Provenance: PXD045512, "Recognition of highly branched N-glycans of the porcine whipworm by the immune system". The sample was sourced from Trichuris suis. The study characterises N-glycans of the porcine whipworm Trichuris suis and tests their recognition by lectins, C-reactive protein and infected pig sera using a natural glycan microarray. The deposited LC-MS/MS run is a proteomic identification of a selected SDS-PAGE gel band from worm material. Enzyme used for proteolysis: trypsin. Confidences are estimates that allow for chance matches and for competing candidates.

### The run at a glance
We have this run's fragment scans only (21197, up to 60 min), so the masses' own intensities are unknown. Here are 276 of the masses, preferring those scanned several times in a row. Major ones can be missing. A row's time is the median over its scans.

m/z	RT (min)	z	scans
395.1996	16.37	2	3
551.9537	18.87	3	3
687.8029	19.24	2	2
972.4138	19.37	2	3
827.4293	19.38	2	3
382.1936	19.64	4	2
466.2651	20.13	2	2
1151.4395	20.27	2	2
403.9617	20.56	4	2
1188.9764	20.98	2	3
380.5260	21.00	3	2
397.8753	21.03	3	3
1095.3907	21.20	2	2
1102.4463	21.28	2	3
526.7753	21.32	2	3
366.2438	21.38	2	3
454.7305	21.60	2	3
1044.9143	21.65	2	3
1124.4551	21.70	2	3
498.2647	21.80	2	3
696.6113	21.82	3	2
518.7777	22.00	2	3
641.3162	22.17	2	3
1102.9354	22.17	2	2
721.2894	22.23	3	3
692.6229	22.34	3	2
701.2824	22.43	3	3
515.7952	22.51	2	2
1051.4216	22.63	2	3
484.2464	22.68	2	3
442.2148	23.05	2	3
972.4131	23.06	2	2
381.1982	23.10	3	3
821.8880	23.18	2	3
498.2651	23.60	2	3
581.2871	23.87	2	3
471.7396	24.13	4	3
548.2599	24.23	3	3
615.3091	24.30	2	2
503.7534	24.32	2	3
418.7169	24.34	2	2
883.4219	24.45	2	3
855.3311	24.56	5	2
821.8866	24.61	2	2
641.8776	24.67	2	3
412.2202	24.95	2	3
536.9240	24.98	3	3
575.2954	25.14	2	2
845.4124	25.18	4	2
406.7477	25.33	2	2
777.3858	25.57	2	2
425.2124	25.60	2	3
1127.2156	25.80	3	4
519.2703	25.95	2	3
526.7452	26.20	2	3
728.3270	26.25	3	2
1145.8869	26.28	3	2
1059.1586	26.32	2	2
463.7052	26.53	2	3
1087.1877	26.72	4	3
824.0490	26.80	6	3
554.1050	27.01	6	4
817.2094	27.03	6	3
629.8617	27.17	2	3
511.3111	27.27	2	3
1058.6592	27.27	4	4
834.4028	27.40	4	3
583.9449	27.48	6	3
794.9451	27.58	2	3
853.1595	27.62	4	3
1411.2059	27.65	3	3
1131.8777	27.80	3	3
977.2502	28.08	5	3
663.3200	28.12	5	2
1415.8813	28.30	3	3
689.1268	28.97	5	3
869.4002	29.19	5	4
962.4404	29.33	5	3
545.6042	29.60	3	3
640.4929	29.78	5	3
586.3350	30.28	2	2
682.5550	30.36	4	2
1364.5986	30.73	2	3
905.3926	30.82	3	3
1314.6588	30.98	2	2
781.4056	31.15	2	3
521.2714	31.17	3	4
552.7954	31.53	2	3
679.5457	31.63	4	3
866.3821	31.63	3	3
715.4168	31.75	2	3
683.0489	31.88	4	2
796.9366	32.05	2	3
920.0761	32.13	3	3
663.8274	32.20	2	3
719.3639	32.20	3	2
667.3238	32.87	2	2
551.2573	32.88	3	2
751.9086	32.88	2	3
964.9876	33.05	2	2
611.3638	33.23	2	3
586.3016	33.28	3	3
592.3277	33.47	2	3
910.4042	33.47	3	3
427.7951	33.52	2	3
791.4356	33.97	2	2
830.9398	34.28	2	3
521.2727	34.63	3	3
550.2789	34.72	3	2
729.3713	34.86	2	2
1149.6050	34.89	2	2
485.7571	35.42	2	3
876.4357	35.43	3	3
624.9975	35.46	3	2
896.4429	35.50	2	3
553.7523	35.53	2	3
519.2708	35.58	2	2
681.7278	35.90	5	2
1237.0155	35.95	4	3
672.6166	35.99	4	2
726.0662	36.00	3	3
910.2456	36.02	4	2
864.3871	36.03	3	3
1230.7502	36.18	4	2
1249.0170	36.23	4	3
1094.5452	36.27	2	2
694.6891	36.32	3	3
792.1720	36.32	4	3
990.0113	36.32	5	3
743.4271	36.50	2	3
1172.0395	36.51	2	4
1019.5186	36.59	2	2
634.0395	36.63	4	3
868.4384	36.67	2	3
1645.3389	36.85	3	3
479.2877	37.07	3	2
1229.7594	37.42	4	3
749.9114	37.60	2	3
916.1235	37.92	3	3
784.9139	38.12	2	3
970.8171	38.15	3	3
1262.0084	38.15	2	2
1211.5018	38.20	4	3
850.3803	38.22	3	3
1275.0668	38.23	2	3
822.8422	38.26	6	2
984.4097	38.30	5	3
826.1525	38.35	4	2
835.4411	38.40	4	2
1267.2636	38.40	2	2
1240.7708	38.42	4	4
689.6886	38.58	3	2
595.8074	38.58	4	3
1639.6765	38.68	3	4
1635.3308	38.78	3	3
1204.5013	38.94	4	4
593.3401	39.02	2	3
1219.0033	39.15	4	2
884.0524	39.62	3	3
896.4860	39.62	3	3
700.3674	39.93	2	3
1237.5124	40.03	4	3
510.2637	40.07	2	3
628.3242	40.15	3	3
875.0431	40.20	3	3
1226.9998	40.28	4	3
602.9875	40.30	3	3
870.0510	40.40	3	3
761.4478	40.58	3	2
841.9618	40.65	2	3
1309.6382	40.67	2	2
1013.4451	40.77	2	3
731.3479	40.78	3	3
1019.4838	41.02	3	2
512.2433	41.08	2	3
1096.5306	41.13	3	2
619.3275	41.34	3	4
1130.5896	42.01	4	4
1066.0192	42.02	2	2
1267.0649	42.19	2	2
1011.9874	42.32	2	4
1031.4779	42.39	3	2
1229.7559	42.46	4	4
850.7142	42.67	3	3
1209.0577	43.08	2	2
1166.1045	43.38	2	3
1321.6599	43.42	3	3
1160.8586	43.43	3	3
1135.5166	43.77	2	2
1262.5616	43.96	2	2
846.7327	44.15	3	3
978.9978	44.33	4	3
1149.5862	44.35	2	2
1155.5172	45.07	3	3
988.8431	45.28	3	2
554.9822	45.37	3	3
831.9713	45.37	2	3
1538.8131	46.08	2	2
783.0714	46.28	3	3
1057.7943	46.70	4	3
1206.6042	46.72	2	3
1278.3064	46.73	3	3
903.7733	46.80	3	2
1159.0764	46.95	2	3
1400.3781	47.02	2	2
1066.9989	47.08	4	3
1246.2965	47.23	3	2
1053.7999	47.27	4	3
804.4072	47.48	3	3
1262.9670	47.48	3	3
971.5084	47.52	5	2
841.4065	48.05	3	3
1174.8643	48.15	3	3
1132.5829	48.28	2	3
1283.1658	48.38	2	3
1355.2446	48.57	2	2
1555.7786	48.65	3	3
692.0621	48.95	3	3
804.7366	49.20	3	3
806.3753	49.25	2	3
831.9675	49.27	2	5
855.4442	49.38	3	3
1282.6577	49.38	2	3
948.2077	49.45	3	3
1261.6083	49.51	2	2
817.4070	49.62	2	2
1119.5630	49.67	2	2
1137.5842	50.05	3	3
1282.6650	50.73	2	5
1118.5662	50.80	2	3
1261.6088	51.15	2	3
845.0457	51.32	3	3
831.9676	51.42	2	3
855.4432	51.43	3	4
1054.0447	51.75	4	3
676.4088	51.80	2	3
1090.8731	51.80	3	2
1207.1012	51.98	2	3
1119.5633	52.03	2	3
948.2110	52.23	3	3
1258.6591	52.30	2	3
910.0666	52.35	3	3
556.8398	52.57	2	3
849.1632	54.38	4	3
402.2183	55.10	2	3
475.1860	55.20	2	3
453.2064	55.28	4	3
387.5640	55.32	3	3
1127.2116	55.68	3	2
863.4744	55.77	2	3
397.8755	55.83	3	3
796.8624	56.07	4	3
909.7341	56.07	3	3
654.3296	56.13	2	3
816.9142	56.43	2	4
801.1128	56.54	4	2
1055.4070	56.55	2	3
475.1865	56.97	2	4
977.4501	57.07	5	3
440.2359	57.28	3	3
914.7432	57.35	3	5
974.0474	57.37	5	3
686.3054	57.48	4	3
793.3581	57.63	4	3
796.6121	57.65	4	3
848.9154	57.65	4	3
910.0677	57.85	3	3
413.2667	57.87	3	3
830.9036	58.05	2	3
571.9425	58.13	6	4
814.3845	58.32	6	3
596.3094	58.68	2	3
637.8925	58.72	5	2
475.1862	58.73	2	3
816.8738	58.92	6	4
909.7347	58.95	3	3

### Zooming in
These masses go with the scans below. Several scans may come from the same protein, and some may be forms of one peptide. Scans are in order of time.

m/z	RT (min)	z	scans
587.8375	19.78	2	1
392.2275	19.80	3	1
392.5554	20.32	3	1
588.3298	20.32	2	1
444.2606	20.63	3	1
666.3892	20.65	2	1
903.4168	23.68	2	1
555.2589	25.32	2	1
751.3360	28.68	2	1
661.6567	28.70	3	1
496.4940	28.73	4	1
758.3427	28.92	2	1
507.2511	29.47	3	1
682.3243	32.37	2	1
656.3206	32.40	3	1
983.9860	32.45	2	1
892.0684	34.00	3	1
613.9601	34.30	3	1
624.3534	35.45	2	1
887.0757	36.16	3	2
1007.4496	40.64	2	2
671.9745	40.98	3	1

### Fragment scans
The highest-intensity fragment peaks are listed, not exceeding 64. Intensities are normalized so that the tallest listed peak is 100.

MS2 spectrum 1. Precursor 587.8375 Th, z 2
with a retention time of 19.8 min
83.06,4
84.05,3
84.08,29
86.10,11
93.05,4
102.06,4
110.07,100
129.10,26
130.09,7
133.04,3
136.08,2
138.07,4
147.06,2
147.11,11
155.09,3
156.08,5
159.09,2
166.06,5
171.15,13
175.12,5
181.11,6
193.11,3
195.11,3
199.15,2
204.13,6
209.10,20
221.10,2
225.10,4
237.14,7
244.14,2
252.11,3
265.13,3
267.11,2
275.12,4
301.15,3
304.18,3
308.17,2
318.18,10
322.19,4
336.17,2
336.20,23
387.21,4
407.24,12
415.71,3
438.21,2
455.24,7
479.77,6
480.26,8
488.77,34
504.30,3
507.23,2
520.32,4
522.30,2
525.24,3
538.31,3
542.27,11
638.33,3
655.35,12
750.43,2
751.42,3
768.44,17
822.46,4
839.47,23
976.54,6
Match: VVHAILSHNGK
Match confidence: 0.99
From: Calreticulin (M513_04102, A0A085NG03)
Peak identities: 84.08: immonium K-NH3; 86.10: immonium L/I; 110.07: immonium H; 129.10: y1-H2O; 130.09: y1-NH3; 147.11: y1; 171.15: a2; 181.11: HA-CO internal; 199.15: b2; 204.13: y2; 209.10: HA internal; 225.10: SH internal; 237.14: VH internal; 252.11: HN internal; 301.15: y3-NH3; 308.17: VHA internal; 318.18: y3; 322.19: HAI internal; 336.20: b3; 407.24: b4; 438.21: y4-NH3; 455.24: y4; 479.77: y9-H2O²⁺; 480.26: y9-NH3²⁺; 488.77: y9²⁺; 520.32: b5; 525.24: y5-NH3; 538.31: y10²⁺; 542.27: y5; 638.33: y6-NH3; 655.35: y6; 750.43: y7-H2O; 751.42: y7-NH3; 768.44: y7; 839.47: y8; 976.54: y9

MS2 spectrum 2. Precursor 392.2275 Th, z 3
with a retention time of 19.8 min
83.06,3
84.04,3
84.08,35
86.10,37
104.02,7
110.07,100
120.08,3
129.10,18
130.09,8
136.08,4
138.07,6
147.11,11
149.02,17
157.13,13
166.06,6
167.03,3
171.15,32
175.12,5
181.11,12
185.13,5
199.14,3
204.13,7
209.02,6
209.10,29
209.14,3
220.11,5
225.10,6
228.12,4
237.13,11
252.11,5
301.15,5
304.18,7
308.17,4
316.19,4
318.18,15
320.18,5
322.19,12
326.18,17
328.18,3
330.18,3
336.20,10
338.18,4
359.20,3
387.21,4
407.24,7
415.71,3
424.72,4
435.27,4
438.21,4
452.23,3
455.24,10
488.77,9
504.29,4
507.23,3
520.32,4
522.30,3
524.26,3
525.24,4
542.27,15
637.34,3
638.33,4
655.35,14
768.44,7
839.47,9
Same neutral mass as scan 1, in a different charge state and at about the same time. Shared peaks include scan 1's y2, y3, y4, y5, y6, y7, y8 and y9²⁺.
Match: VVHAILSHNGK
Match confidence: 0.99
From: Calreticulin (M513_04102, A0A085NG03)
Peak identities: 84.08: immonium K-NH3; 86.10: immonium L/I; 110.07: immonium H; 129.10: y1-H2O; 130.09: y1-NH3; 147.11: y1; 157.13: AI-CO internal; 171.15: a2; 181.11: HA-CO internal; 185.13: AI internal; 199.14: b2; 204.13: y2; 209.10: HA internal; 209.14: VH-CO internal; 225.10: SH internal; 228.12: y4²⁺; 237.13: VH internal; 252.11: HN internal; 301.15: y3-NH3; 308.17: VHA internal; 318.18: y3; 322.19: HAI internal; 326.18: y9³⁺; 328.18: y6²⁺; 336.20: b3; 338.18: LSH internal; 359.20: y10³⁺; 407.24: b4; 435.27: HAIL internal; 438.21: y4-NH3; 452.23: LSHN internal; 455.24: y4; 488.77: y9²⁺; 520.32: b5; 524.26: y5-H2O; 525.24: y5-NH3; 542.27: y5; 637.34: y6-H2O; 638.33: y6-NH3; 655.35: y6; 768.44: y7; 839.47: y8

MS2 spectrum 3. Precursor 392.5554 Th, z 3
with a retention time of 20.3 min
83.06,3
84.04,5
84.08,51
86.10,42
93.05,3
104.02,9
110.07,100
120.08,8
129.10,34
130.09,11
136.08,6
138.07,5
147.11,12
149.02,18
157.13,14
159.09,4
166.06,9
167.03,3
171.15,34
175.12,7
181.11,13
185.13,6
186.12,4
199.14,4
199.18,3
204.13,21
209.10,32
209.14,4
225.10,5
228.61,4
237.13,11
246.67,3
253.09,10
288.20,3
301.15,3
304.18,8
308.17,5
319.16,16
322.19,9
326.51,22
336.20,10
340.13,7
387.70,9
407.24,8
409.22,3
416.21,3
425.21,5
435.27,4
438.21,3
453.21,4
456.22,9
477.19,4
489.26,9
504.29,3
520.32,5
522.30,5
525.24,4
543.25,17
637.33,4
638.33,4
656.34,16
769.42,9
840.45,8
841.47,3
Against scan 2, the neutral mass is about 0.98 Da heavier. The peaks in common include that scan's b2, b3, b4, b5, y1 and y2. Shifted by that mass, divided by the ion's charge: that scan's y3 to 319.16, y4 to 456.22, y4²⁺ to 228.61, y5 to 543.25, y6 to 656.34.
Match: VVHAILSHN(+0.98)GK
Match confidence: 0.99
From: Calreticulin (M513_04102, A0A085NG03)
Peak identities: 84.08: immonium K-NH3; 86.10: immonium L/I; 110.07: immonium H; 129.10: y1-H2O; 130.09: y1-NH3; 147.11: y1; 157.13: AI-CO internal; 171.15: a2; 181.11: HA-CO internal; 185.13: AI internal; 186.12: y2-H2O; 199.14: b2; 204.13: y2; 209.10: HA internal; 209.14: VH-CO internal; 225.10: SH internal; 228.61: y4²⁺; 237.13: VH internal; 253.09: HN(+0.98) internal; 301.15: y3-H2O; 308.17: VHA internal; 319.16: y3; 322.19: HAI internal; 326.51: y9³⁺; 336.20: b3; 340.13: SHN(+0.98) internal; 407.24: b4; 435.27: HAIL internal; 438.21: y4-H2O; 453.21: LSHN(+0.98) internal; 456.22: y4; 489.26: y9²⁺; 520.32: b5; 525.24: y5-H2O; 543.25: y5; 638.33: y6-H2O; 656.34: y6; 769.42: y7; 840.45: y8

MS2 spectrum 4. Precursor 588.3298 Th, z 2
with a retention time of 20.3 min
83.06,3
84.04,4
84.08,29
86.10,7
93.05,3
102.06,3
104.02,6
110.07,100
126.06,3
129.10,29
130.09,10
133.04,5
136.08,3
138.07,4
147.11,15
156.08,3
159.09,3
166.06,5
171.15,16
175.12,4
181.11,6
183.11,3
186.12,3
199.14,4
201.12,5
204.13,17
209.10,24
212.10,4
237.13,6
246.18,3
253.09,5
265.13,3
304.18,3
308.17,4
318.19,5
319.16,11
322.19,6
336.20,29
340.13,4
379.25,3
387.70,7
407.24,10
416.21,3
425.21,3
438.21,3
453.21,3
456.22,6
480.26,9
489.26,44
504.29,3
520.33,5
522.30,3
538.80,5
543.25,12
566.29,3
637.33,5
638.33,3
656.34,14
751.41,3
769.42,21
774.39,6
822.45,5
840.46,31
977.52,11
The same neutral mass as scan 3, at another charge and at about the same time. The peaks in common include that scan's y2, y3, y4, y5, y6, y7, y8 and y9²⁺.
Match: VVHAILSHN(+0.98)GK
Match confidence: 0.99
From: Calreticulin (M513_04102, A0A085NG03)
Peak identities: 84.08: immonium K-NH3; 86.10: immonium L/I; 110.07: immonium H; 129.10: y1-H2O; 130.09: y1-NH3; 147.11: y1; 171.15: a2; 181.11: HA-CO internal; 183.11: LS-H2O internal; 186.12: y2-H2O; 199.14: b2; 201.12: LS internal; 204.13: y2; 209.10: HA internal; 237.13: VH internal; 253.09: HN(+0.98) internal; 308.17: VHA internal; 318.19: b3-H2O; 319.16: y3; 322.19: HAI internal; 336.20: b3; 340.13: SHN(+0.98) internal; 379.25: a4; 407.24: b4; 438.21: y4-H2O; 453.21: LSHN(+0.98) internal; 456.22: y4; 480.26: y9-H2O²⁺; 489.26: y9²⁺; 520.33: b5; 538.80: y10²⁺; 543.25: y5; 638.33: y6-H2O; 656.34: y6; 751.41: y7-H2O; 769.42: y7; 822.45: y8-H2O; 840.46: y8; 977.52: y9

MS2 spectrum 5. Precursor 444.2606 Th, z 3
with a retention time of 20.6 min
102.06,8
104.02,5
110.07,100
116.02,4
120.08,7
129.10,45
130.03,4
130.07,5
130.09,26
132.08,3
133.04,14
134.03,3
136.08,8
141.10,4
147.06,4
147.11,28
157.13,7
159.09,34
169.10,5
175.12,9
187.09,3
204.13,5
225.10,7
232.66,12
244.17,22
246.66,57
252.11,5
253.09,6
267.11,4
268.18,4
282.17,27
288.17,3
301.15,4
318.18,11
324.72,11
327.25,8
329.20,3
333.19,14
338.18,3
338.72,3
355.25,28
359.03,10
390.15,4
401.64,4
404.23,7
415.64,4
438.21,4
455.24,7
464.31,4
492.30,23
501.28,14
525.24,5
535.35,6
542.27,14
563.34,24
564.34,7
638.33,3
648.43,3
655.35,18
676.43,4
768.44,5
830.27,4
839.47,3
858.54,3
Against scan 2, this peptide measures about 156.10 Da heavier. The peaks in common include scan 2's y1, y2, y3, y4, y5, y6, y7 and y8. Shifted by that mass: scan 2's b2 to 355.25 (b3 here), b3 to 492.30 (b4 here), b4 to 563.34 (b5 here), b5 to 676.43 (b6 here).
Match: RVVHAILSHNGK
Match confidence: 0.99
From: Calreticulin (M513_04102, A0A085NG03)
Peak identities: 110.07: immonium H; 120.08: b2-NH3²⁺; 129.10: y1-H2O; 130.09: y1-NH3; 147.11: y1; 204.13: y2; 225.10: SH internal; 246.66: b4²⁺; 252.11: HN internal; 282.17: b5²⁺; 301.15: y3-NH3; 318.18: y3; 327.25: a3; 338.18: LSH internal; 338.72: b6²⁺; 355.25: b3; 438.21: y4-NH3; 455.24: y4; 464.31: a4; 492.30: b4; 525.24: y5-NH3; 535.35: a5; 542.27: y5; 563.34: b5; 638.33: y6-NH3; 648.43: a6; 655.35: y6; 676.43: b6; 768.44: y7; 839.47: y8; 858.54: b8-H2O

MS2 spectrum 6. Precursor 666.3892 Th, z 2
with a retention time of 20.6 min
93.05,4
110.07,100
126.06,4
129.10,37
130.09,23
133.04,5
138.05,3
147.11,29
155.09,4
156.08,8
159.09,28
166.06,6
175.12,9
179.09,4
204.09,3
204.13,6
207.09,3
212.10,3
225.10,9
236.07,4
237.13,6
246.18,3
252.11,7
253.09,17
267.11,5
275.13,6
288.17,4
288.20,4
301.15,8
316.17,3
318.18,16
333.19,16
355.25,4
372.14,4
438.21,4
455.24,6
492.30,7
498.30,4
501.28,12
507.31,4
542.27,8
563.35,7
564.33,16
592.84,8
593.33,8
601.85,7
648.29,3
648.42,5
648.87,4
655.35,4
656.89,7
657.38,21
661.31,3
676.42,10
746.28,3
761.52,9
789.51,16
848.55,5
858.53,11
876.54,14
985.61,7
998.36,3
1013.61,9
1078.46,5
Match: RVVHAILSHNGK selected as M+1
Match confidence: 0.99
From: Calreticulin (M513_04102, A0A085NG03)
Peak identities: 110.07: immonium H; 129.10: y1-H2O; 130.09: y1-NH3; 147.11: y1; 204.13: y2; 207.09: SH-H2O internal; 225.10: SH internal; 237.13: VH internal; 252.11: HN internal; 301.15: y3-NH3; 318.18: y3; 355.25: b3; 438.21: y4-NH3; 455.24: y4; 492.30: b4; 498.30: b9-H2O²⁺; 507.31: b9²⁺; 542.27: y5; 563.35: b5; 564.33: b10²⁺; 592.84: b11²⁺; 655.35: y6; 656.89: precursor-H2O²⁺; 657.38: precursor-NH3²⁺; 676.42: b6; 761.52: a7; 789.51: b7; 848.55: a8; 858.53: b8-H2O; 876.54: b8; 985.61: a9; 1013.61: b9

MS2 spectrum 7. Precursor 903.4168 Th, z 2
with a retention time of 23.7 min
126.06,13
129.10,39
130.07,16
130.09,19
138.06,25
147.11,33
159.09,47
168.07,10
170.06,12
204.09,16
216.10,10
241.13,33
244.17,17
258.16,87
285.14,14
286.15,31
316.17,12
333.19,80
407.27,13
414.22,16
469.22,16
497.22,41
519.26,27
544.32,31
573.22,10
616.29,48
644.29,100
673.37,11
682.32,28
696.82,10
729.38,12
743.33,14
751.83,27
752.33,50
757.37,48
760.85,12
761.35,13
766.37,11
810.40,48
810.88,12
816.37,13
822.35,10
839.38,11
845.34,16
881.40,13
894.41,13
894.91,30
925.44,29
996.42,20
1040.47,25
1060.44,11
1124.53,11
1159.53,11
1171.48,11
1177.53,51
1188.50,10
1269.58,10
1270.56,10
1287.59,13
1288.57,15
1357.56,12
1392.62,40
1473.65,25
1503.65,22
Match: WVQSQHDDKYGEWK
Match confidence: 0.99
From: Calreticulin (M513_04102, A0A085NG03)
Peak identities: 129.10: y1-H2O; 130.09: y1-NH3; 147.11: y1; 159.09: immonium W; 216.10: QS internal; 258.16: a2; 286.15: b2; 316.17: y2-NH3; 333.19: y2; 414.22: b3; 519.26: y4; 644.29: b10²⁺; 682.32: y5; 696.82: y11²⁺; 751.83: y12-H2O²⁺; 752.33: y12-NH3²⁺; 760.85: y12²⁺; 761.35: y12²⁺ isotope; 766.37: b6; 881.40: b7; 894.41: precursor-H2O²⁺; 894.91: precursor-NH3²⁺; 925.44: y7; 996.42: b8; 1040.47: y8; 1124.53: b9; 1159.53: y9-H2O; 1177.53: y9; 1269.58: b10-H2O; 1270.56: b10-NH3; 1287.59: b10; 1288.57: y10-NH3; 1392.62: y11; 1473.65: b12; 1503.65: y12-NH3

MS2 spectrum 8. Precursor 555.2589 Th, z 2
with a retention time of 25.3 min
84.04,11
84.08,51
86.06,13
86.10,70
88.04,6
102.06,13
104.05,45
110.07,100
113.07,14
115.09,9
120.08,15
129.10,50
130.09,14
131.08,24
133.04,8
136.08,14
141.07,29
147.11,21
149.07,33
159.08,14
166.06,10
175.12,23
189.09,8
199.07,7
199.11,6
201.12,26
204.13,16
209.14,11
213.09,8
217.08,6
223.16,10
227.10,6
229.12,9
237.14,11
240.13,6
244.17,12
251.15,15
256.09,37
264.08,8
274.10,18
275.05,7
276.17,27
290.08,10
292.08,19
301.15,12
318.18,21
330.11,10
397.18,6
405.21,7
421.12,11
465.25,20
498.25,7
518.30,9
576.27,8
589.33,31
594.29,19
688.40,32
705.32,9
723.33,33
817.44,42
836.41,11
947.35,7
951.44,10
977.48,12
Match: GTDLEEFNGK
Match confidence: 0.99
From: Calreticulin (M513_04102, A0A085NG03)
Peak identities: 84.04: immonium E-H2O; 84.08: immonium K-NH3; 86.10: immonium L/I; 88.04: immonium D; 102.06: immonium E; 120.08: immonium F; 129.10: y1-H2O; 130.09: y1-NH3; 131.08: a2; 141.07: b2-H2O; 147.11: y1; 159.08: b2; 204.13: y2; 256.09: b3-H2O; 274.10: b3; 301.15: y3-NH3; 318.18: y3; 465.25: y4; 576.27: y5-H2O; 594.29: y5; 705.32: y6-H2O; 723.33: y6; 836.41: y7; 951.44: y8

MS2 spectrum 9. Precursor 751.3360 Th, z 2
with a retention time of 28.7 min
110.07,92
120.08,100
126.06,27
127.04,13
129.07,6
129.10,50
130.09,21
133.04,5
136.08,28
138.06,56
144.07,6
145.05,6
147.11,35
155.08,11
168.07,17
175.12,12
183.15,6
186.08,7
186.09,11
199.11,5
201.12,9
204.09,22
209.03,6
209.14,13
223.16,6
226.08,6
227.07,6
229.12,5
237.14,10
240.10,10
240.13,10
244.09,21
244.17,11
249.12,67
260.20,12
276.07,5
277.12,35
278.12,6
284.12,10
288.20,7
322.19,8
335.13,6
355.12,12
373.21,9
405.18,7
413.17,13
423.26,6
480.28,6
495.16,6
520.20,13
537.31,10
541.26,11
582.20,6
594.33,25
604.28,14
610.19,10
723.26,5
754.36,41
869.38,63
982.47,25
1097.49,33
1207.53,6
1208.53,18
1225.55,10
Match: FEQDIDC(+57.02)GGGYIK
Match confidence: 0.99
From: Calreticulin (M513_04102, A0A085NG03)
Peak identities: 120.08: immonium F; 129.10: y1-H2O; 130.09: y1-NH3; 133.04: immonium C(cam); 136.08: immonium Y; 147.11: y1; 201.12: DI-CO internal; 229.12: DI internal; 244.09: QD internal; 249.12: a2; 260.20: y2; 276.07: DC(+57.02) internal; 277.12: b2; 335.13: GGGY internal; 405.18: b3; 423.26: y3; 480.28: y4; 520.20: b4; 537.31: y5; 594.33: y6; 604.28: y11-H2O²⁺; 754.36: y7; 869.38: y8; 982.47: y9; 1097.49: y10; 1208.53: y11-NH3; 1225.55: y11

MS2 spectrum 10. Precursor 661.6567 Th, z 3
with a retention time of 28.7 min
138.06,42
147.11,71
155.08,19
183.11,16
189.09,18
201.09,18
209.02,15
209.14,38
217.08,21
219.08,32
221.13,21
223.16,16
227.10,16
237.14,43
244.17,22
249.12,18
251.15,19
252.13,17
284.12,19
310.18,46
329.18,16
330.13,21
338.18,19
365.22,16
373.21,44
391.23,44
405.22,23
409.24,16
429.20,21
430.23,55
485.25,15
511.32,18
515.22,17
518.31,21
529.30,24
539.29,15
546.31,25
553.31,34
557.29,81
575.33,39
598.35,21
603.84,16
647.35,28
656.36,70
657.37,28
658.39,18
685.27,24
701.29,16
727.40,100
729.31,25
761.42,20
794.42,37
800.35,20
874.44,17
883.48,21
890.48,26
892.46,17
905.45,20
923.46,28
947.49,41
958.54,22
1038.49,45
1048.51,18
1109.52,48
Match: KAEEVVAM(+15.99)ADEFTHVYK
Match confidence: 0.99
From: Calreticulin (M513_04102, A0A085NG03)
Peak identities: 147.11: y1; 183.11: b2-NH3; 310.18: y2; 329.18: b3; 330.13: AEE internal; 338.18: THV internal; 391.23: y3-H2O; 409.24: y3; 429.20: AEEV internal; 485.25: FTHV internal; 529.30: a5; 539.29: b5-H2O; 546.31: y4; 557.29: b5; 647.35: y5; 656.36: b6; 727.40: b7; 794.42: y6; 874.44: b8; 905.45: y7-H2O; 923.46: y7; 1038.49: y8; 1109.52: y9

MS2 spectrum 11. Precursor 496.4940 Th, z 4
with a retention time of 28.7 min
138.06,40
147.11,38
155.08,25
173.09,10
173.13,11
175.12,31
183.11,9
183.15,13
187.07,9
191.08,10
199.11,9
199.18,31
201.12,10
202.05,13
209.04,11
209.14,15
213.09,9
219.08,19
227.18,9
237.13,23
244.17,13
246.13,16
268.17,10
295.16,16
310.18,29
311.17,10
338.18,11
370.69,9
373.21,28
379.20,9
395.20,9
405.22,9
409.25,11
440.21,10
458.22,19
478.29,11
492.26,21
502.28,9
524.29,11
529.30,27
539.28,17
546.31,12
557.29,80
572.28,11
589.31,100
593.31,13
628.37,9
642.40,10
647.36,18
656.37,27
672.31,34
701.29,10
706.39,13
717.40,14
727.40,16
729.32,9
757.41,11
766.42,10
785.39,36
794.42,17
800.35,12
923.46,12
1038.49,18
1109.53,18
Same neutral mass as scan 10, at another charge and at about the same time. Recurring here: scan 10's y2, y3, y4, y5, y6, y7, y8 and y9.
Match: KAEEVVAM(+15.99)ADEFTHVYK
Match confidence: 0.99
From: Calreticulin (M513_04102, A0A085NG03)
Peak identities: 147.11: y1; 183.11: b2-NH3; 310.18: y2; 311.17: b3-H2O; 409.25: y3; 440.21: b4-H2O; 458.22: b4; 529.30: a5; 539.28: b5-H2O; 546.31: y4; 557.29: b5; 628.37: a6; 647.36: y5; 656.37: b6; 727.40: b7; 794.42: y6; 923.46: y7; 1038.49: y8; 1109.53: y9
Looks chimeric with: LSHGYNIIPPGYR, 3+, precursor 496.27. Ions: 175.12: y1; 201.12: b2; 338.18: b3; 492.26: y4; 589.31: y5; 672.31: b6; 785.39: b7

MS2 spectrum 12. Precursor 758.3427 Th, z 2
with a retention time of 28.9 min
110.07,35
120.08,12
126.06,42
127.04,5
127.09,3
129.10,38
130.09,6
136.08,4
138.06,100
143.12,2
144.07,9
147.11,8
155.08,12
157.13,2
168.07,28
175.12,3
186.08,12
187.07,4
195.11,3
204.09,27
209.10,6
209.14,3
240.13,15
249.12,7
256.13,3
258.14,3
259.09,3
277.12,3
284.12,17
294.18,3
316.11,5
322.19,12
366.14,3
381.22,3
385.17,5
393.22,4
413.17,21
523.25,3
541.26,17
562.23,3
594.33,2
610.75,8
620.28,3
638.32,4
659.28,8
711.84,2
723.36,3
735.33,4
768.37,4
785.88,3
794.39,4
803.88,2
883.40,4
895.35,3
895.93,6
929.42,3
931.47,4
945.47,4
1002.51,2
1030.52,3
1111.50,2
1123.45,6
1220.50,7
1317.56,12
Match: FEQDIDC(+71.04)GGGYIK
Match confidence: 0.40
From: Calreticulin (M513_04102, A0A085NG03), if the peptide is right
Peak identities: 120.08: immonium F; 129.10: y1-H2O; 130.09: y1-NH3; 136.08: immonium Y; 147.11: y1; 249.12: a2; 277.12: b2; 620.28: y11²⁺; 768.37: y7; 883.40: y8; 1111.50: y10

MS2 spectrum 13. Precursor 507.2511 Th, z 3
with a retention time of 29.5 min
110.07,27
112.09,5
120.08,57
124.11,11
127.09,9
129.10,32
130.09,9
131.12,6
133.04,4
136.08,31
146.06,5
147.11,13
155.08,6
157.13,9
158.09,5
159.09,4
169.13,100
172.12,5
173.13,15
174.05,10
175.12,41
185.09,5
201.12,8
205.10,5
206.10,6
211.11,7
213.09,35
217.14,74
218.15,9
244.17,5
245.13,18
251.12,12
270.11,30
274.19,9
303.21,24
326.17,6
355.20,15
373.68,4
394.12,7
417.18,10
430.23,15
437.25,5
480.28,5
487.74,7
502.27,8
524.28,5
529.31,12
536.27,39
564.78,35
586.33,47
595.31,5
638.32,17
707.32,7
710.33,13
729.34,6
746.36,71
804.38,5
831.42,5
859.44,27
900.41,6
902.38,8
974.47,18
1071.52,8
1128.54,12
Match: IMFGPDIC(+57.02)GPEKR
Match confidence: 0.99
From: Calreticulin (M513_04102, A0A085NG03)
Peak identities: 112.09: immonium R-NH3; 120.08: immonium F; 127.09: GP-CO internal; 133.04: immonium C(cam); 155.08: GP internal; 158.09: y1-NH3; 175.12: y1; 185.09: PD-CO internal; 205.10: FG internal; 213.09: PD internal; 217.14: a2; 245.13: b2; 270.11: GPD internal; 303.21: y2; 326.17: PDI internal; 355.20: PEK internal; 373.68: y6²⁺; 417.18: FGPD internal; 430.23: y7²⁺; 487.74: y8²⁺; 529.31: y4; 536.27: y9²⁺; 564.78: y10²⁺; 586.33: y5; 638.32: y11²⁺; 729.34: y6-NH3; 746.36: y6; 859.44: y7; 974.47: y8; 1071.52: y9; 1128.54: y10

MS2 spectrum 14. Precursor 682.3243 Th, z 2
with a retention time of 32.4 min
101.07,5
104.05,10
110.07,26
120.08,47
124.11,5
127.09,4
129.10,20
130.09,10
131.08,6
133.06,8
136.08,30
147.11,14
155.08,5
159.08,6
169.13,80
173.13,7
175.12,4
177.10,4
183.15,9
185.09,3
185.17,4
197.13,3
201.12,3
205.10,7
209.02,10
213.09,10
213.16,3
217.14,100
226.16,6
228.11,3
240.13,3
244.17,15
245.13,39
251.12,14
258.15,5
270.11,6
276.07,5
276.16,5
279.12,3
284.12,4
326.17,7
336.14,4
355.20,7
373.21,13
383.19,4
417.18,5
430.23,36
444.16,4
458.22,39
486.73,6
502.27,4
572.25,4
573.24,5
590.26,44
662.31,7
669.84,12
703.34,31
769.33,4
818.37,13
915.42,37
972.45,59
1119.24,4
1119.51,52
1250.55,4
Against scan 13, the neutral mass is about 156.10 Da lighter. Shared peaks include scan 13's b2. Moved by the same mass: that scan's y2 to 147.11 (y1 here), y4 to 373.21 (y3 here), y5 to 430.23 (y4 here), y6 to 590.26 (y5 here), y7 to 703.34 (y6 here).
Match: IMFGPDIC(+57.02)GPEK
Match confidence: 0.99
From: Calreticulin (M513_04102, A0A085NG03)
Peak identities: 104.05: immonium M; 120.08: immonium F; 127.09: GP-CO internal; 129.10: y1-H2O; 130.09: y1-NH3; 147.11: y1; 155.08: GP internal; 177.10: FG-CO internal; 185.09: PD-CO internal; 205.10: FG internal; 213.09: PD internal; 217.14: a2; 245.13: b2; 251.12: MF-CO internal; 258.15: y2-H2O; 270.11: GPD internal; 276.16: y2; 279.12: MF internal; 284.12: GPE internal; 326.17: PDI internal; 336.14: MFG internal; 355.20: y3-H2O; 373.21: y3; 383.19: GPDI internal; 417.18: FGPD internal; 430.23: y4; 444.16: C(+57.02)GPE internal; 458.22: y8²⁺; 486.73: y9²⁺; 572.25: y5-H2O; 573.24: y5-NH3; 590.26: y5; 703.34: y6; 818.37: y7; 915.42: y8; 972.45: y9; 1119.51: y10; 1250.55: y11

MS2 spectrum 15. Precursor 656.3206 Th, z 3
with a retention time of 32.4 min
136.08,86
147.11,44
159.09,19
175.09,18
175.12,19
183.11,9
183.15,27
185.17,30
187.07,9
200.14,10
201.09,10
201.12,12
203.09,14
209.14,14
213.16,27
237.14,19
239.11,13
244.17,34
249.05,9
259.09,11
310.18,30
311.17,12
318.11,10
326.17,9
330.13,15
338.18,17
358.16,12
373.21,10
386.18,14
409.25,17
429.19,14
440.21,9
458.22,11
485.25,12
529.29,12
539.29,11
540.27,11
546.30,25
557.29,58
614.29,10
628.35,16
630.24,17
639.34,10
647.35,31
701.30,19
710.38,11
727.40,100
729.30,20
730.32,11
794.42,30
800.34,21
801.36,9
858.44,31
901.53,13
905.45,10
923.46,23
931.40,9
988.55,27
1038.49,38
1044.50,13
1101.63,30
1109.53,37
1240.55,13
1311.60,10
Relative to scan 11, the neutral mass is about 16.01 Da lighter. Shared peaks include scan 11's y2, y3, y4, y5, y6, y7, y8 and y9.
Match: KAEEVVAMADEFTHVYK
Match confidence: 0.90
From: Calreticulin (M513_04102, A0A085NG03)
Peak identities: 136.08: immonium Y; 147.11: y1; 175.09: AM-CO internal; 183.11: b2-NH3; 187.07: AD internal; 200.14: b2; 201.09: AE internal; 203.09: AM internal; 209.14: HV-CO internal; 237.14: HV internal; 239.11: TH internal; 259.09: EE internal; 310.18: y2; 311.17: b3-H2O; 318.11: MAD internal; 330.13: AEE internal; 338.18: THV internal; 358.16: EEV internal; 386.18: FTH internal; 409.25: y3; 440.21: b4-H2O; 458.22: b4; 485.25: FTHV internal; 539.29: b5-H2O; 546.30: y4; 557.29: b5; 639.34: b6-NH3; 647.35: y5; 710.38: b7-NH3; 727.40: b7; 794.42: y6; 858.44: b8; 905.45: y7-H2O; 923.46: y7; 1038.49: y8; 1044.50: b10; 1109.53: y9; 1311.60: y11

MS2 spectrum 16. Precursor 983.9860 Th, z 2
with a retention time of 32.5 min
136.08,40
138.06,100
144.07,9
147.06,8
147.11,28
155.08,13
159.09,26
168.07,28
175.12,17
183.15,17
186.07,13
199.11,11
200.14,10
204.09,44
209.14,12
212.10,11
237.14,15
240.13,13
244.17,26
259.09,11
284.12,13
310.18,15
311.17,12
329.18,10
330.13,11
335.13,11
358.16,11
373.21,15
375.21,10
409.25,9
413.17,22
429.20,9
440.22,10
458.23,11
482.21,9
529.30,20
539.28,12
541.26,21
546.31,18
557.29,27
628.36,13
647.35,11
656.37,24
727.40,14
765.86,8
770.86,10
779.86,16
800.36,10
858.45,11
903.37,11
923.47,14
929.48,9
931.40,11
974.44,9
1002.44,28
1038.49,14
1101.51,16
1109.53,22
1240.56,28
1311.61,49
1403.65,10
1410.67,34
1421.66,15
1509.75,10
Same neutral mass as scan 15, at another charge and at about the same time. Shared peaks include that scan's y2, y3, y4, y5, y7, y8, y9 and y11.
Match: KAEEVVAMADEFTHVYK
Match confidence: 0.99
From: Calreticulin (M513_04102, A0A085NG03)
Peak identities: 136.08: immonium Y; 147.11: y1; 200.14: b2; 209.14: HV-CO internal; 237.14: HV internal; 259.09: EE internal; 310.18: y2; 311.17: b3-H2O; 329.18: b3; 330.13: AEE internal; 358.16: EEV internal; 409.25: y3; 429.20: AEEV internal; 440.22: b4-H2O; 458.23: b4; 529.30: a5; 539.28: b5-H2O; 546.31: y4; 557.29: b5; 647.35: y5; 656.37: b6; 727.40: b7; 770.86: b14-H2O²⁺; 779.86: b14²⁺; 858.45: b8; 923.47: y7; 929.48: b9; 1038.49: y8; 1109.53: y9; 1240.56: y10; 1311.61: y11; 1403.65: b13-H2O; 1410.67: y12; 1421.66: b13; 1509.75: y13

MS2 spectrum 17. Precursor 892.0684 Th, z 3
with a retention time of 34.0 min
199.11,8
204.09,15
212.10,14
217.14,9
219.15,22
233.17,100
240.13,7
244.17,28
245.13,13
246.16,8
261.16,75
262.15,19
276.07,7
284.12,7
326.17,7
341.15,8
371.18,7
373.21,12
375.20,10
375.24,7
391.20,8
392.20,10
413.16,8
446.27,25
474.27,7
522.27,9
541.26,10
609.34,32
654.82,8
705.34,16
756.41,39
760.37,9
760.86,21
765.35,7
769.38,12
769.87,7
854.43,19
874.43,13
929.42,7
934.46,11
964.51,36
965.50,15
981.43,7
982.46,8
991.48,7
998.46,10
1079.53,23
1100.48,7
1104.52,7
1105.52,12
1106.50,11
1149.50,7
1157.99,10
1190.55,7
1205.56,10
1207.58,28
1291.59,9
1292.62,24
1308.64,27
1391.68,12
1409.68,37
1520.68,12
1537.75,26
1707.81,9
Match: LFVDDDDM(+15.99)GLQTTQDAHFYAISR
Match confidence: 0.90
From: Calreticulin (M513_04102, A0A085NG03)
Peak identities: 233.17: a2; 261.16: b2; 262.15: y2; 375.24: y3; 446.27: y4; 609.34: y5; 654.82: y11²⁺; 705.34: y12²⁺; 756.41: y6; 760.37: y13-H2O²⁺; 760.86: y13-NH3²⁺; 769.38: y13²⁺; 854.43: y15²⁺; 964.51: y8; 1079.53: y9; 1100.48: y19²⁺; 1149.50: y20-NH3²⁺; 1157.99: y20²⁺; 1190.55: y10-NH3; 1207.58: y10; 1291.59: y11-NH3; 1308.64: y11; 1391.68: y12-H2O; 1409.68: y12; 1537.75: y13; 1707.81: y15

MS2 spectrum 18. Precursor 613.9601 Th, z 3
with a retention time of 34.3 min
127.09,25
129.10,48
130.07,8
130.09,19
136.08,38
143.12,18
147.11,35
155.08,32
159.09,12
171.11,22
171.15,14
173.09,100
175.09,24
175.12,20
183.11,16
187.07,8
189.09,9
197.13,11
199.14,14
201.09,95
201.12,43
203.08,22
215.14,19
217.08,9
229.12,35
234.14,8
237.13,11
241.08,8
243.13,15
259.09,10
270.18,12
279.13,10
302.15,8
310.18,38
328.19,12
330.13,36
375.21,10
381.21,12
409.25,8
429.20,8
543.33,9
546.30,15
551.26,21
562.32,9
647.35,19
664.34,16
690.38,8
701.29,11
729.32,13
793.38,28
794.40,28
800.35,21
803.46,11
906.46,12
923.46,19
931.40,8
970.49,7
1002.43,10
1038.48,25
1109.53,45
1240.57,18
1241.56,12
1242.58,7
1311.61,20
Match: AEEVVAMADEFTHVYK selected as M+1
Match confidence: 0.99
From: Calreticulin (M513_04102, A0A085NG03)
Peak identities: 129.10: y1-H2O; 130.09: y1-NH3; 136.08: immonium Y; 143.12: VA-CO internal; 147.11: y1; 171.11: VA internal; 171.15: VV-CO internal; 173.09: a2; 175.09: AM-CO internal; 187.07: AD internal; 199.14: VV internal; 201.09: b2; 201.12: EV-CO internal; 203.08: AM internal; 229.12: EV internal; 237.13: HV internal; 241.08: EE-H2O internal; 259.09: EE internal; 270.18: VVA internal; 302.15: VAM internal; 310.18: y2; 328.19: EVV internal; 330.13: b3; 409.25: y3; 429.20: b4; 546.30: y4; 647.35: y5; 923.46: y7; 1038.48: y8; 1109.53: y9; 1240.57: y10; 1311.61: y11

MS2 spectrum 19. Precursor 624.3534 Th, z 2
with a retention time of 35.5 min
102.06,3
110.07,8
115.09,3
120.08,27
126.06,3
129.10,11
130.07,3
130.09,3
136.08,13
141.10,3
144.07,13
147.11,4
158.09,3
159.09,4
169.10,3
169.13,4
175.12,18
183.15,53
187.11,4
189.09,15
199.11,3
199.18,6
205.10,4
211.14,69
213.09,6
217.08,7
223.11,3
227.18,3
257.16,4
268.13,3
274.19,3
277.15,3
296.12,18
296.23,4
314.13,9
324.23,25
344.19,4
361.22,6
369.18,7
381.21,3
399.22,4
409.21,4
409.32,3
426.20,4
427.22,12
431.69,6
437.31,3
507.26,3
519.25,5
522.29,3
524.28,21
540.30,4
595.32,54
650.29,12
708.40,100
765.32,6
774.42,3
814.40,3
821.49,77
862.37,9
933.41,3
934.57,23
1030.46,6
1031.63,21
Match: DTPLIIAYSVR
Match confidence: 0.99
From: Calreticulin (M513_04102, A0A085NG03)
Peak identities: 136.08: immonium Y; 158.09: y1-NH3; 169.10: SV-H2O internal; 175.12: y1; 183.15: PL-CO internal; 187.11: SV internal; 189.09: a2; 199.11: TP internal; 199.18: LI-CO internal; 211.14: PL internal; 217.08: b2; 227.18: LI internal; 257.16: y2-NH3; 274.19: y2; 296.12: b3-H2O; 314.13: b3; 324.23: PLI internal; 344.19: y3-NH3; 361.22: y3; 399.22: a4; 409.21: b4-H2O; 427.22: b4; 437.31: PLII internal; 507.26: y4-NH3; 522.29: b5-H2O; 524.28: y4; 540.30: b5; 595.32: y5; 708.40: y6; 821.49: y7; 934.57: y8; 1031.63: y9

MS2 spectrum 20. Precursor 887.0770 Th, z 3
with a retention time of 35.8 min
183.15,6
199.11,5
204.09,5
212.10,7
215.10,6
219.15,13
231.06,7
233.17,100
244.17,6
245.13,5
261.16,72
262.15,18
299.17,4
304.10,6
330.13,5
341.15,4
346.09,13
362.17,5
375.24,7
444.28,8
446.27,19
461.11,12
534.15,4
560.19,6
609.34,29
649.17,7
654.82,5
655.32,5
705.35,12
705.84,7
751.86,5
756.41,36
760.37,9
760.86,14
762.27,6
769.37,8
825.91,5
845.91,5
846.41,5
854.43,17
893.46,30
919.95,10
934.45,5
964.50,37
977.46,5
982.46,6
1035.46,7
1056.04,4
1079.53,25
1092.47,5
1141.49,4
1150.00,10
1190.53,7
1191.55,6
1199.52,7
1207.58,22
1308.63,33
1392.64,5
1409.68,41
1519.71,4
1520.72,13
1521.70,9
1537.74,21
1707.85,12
Match: LFVDDDDMGLQTTQDAHFYAISR selected as M+1
Match confidence: 0.99
From: Calreticulin (M513_04102, A0A085NG03)
Peak identities: 215.10: VD internal; 231.06: DD internal; 233.17: a2; 245.13: y2-NH3; 261.16: b2; 262.15: y2; 299.17: GLQ internal; 304.10: DMG internal; 330.13: VDD internal; 346.09: DDD internal; 362.17: FVD internal; 375.24: y3; 446.27: y4; 461.11: DDDD internal; 609.34: y5; 654.82: y11²⁺; 655.32: y11²⁺ isotope; 705.35: y12²⁺; 756.41: y6; 760.37: y13-H2O²⁺; 760.86: y13-NH3²⁺; 769.37: y13²⁺; 825.91: y14²⁺; 845.91: y15-NH3²⁺; 846.41: y15-NH3²⁺ isotope; 854.43: y15²⁺; 893.46: y7; 919.95: y16²⁺; 964.50: y8; 977.46: y17²⁺; 1079.53: y9; 1141.49: y20-NH3²⁺; 1150.00: y20²⁺; 1190.53: b21-NH3²⁺; 1199.52: y21²⁺; 1207.58: y10; 1308.63: y11; 1392.64: y12-NH3; 1409.68: y12; 1520.72: y13-NH3; 1537.74: y13; 1707.85: y15

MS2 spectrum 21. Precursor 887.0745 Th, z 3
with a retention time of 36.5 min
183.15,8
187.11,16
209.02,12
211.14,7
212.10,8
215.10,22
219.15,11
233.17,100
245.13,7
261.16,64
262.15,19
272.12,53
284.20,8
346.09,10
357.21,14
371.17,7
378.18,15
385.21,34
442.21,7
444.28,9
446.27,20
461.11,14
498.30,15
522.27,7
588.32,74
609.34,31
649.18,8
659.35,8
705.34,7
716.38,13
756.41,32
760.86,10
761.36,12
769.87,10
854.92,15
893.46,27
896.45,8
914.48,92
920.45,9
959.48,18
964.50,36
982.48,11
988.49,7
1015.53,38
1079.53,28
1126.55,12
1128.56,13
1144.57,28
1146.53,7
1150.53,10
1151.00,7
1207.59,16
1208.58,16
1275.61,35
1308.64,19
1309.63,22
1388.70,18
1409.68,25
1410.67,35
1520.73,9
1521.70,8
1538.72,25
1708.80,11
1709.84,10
Relative to scan 17, this peptide measures about 14.98 Da lighter. Recurring here: that scan's y5, y6, y8, y9, y10, y11, y12 and y12²⁺.
Match: LFVDDDDMGLQ(+0.98)TTQDAHFYAISR
Match confidence: 0.90
Could also be: LFVDDDDMGLQTTQ(+0.98)DAHFYAISR 0.10
From: Calreticulin (M513_04102, A0A085NG03)
Peak identities, assuming the first: 187.11: VD-CO internal; 215.10: VD internal; 233.17: a2; 261.16: b2; 262.15: y2; 346.09: DDD internal; 446.27: y4; 461.11: DDDD internal; 609.34: y5; 705.34: y12²⁺; 756.41: y6; 760.86: y13-H2O²⁺; 761.36: y13-NH3²⁺; 769.87: y13²⁺; 854.92: y15²⁺; 893.46: y7; 920.45: y16²⁺; 964.50: y8; 1079.53: y9; 1207.59: y10; 1308.64: y11; 1409.68: y12; 1520.73: y13-H2O; 1521.70: y13-NH3; 1538.72: y13

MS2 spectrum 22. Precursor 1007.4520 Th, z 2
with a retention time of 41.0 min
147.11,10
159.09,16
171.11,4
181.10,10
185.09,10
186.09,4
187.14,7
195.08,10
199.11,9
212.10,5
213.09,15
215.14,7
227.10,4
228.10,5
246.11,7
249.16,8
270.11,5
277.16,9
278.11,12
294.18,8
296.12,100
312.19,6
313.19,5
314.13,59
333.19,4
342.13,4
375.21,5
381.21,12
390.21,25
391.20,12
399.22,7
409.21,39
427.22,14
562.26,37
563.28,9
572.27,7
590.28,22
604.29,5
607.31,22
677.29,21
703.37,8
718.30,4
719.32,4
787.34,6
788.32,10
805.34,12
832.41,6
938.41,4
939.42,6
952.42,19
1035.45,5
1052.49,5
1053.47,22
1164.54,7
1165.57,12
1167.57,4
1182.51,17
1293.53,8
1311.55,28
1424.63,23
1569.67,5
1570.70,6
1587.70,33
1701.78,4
Match: DPTIYLEETFQDGDGWK
Match confidence: 0.99
From: Calreticulin (M513_04102, A0A085NG03)
Peak identities: 147.11: y1; 159.09: immonium W; 171.11: PT-CO internal; 181.10: PT-H2O internal; 185.09: a2; 187.14: TI-CO internal; 195.08: b2-H2O; 199.11: PT internal; 213.09: b2; 215.14: TI internal; 249.16: IY-CO internal; 277.16: IY internal; 294.18: PTI-H2O internal; 296.12: b3-H2O; 312.19: PTI internal; 314.13: b3; 333.19: y2; 390.21: y3; 399.22: a4; 409.21: b4-H2O; 427.22: b4; 562.26: y5; 572.27: b5-H2O; 590.28: b5; 677.29: y6; 703.37: b6; 787.34: y7-H2O; 788.32: y7-NH3; 805.34: y7; 832.41: b7; 952.42: y8; 1035.45: y9-H2O; 1053.47: y9; 1182.51: y10; 1293.53: y11-H2O; 1311.55: y11; 1424.63: y12; 1587.70: y13

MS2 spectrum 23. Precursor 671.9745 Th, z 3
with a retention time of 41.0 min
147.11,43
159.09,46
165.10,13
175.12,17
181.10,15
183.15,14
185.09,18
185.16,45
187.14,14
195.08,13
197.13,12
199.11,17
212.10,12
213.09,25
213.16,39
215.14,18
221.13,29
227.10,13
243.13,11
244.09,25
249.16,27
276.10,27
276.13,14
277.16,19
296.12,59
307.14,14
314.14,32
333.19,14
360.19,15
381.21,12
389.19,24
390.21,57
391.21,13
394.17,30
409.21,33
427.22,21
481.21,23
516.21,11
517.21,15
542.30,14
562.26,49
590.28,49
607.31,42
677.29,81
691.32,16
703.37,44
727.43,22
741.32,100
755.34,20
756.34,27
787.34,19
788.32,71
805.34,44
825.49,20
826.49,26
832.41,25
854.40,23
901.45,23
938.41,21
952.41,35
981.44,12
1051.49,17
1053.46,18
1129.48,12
The same neutral mass as scan 22, at another charge and at about the same time. Shared peaks include that scan's y1, y2, y3, y5, y6, y7, y8 and y9.
Match: DPTIYLEETFQDGDGWK
Match confidence: 0.99
From: Calreticulin (M513_04102, A0A085NG03)
Peak identities: 147.11: y1; 159.09: immonium W; 181.10: PT-H2O internal; 185.09: a2; 187.14: TI-CO internal; 195.08: b2-H2O; 197.13: TI-H2O internal; 199.11: PT internal; 213.09: b2; 215.14: TI internal; 243.13: LE internal; 244.09: QD internal; 249.16: IY-CO internal; 276.13: FQ internal; 277.16: IY internal; 296.12: b3-H2O; 314.14: b3; 333.19: y2; 390.21: y3; 394.17: y7-H2O²⁺; 409.21: b4-H2O; 427.22: b4; 562.26: y5; 590.28: b5; 677.29: y6; 703.37: b6; 787.34: y7-H2O; 788.32: y7-NH3; 805.34: y7; 832.41: b7; 952.41: y8; 1053.46: y9

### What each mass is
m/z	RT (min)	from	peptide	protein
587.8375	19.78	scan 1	VVHAILSHNGK	Calreticulin (A0A085NG03)
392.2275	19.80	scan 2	VVHAILSHNGK	Calreticulin (A0A085NG03)
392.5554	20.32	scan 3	VVHAILSHN(+0.98)GK	Calreticulin (A0A085NG03)
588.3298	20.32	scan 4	VVHAILSHN(+0.98)GK	Calreticulin (A0A085NG03)
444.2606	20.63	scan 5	RVVHAILSHNGK	Calreticulin (A0A085NG03)
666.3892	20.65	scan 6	RVVHAILSHNGK selected as M+1	Calreticulin (A0A085NG03)
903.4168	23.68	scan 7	WVQSQHDDKYGEWK	Calreticulin (A0A085NG03)
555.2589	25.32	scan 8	GTDLEEFNGK	Calreticulin (A0A085NG03)
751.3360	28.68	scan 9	FEQDIDC(+57.02)GGGYIK	Calreticulin (A0A085NG03)
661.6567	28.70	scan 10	KAEEVVAM(+15.99)ADEFTHVYK	Calreticulin (A0A085NG03)
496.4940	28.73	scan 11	KAEEVVAM(+15.99)ADEFTHVYK	Calreticulin (A0A085NG03)
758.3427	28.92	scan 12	FEQDIDC(+71.04)GGGYIK (only a guess)	Calreticulin (A0A085NG03), if the peptide is right
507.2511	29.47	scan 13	IMFGPDIC(+57.02)GPEKR	Calreticulin (A0A085NG03)
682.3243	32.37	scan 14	IMFGPDIC(+57.02)GPEK	Calreticulin (A0A085NG03)
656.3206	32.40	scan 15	KAEEVVAMADEFTHVYK	Calreticulin (A0A085NG03)
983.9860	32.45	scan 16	KAEEVVAMADEFTHVYK	Calreticulin (A0A085NG03)
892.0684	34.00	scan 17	LFVDDDDM(+15.99)GLQTTQDAHFYAISR	Calreticulin (A0A085NG03)
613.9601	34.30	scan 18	AEEVVAMADEFTHVYK selected as M+1	Calreticulin (A0A085NG03)
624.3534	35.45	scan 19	DTPLIIAYSVR	Calreticulin (A0A085NG03)
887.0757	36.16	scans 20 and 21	LFVDDDDMGLQTTQDAHFYAISR selected as M+1	Calreticulin (A0A085NG03)
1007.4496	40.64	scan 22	DPTIYLEETFQDGDGWK	Calreticulin (A0A085NG03)
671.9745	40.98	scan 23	DPTIYLEETFQDGDGWK	Calreticulin (A0A085NG03)

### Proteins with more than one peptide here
- Scans 1, 2, 3, 4, 5, 6, 7, 8, 9, 10, 11, 13, 14, 15, 16, 17, 18, 19, 20, 21, 22 and 23: 12 peptides of Calreticulin (M513_04102, A0A085NG03). These scans cover residues 21-37, 40-53, 59-81, 91-114, 119-128, 133-156 and 161-177 of its 423 residues. Scan 12 may belong here too.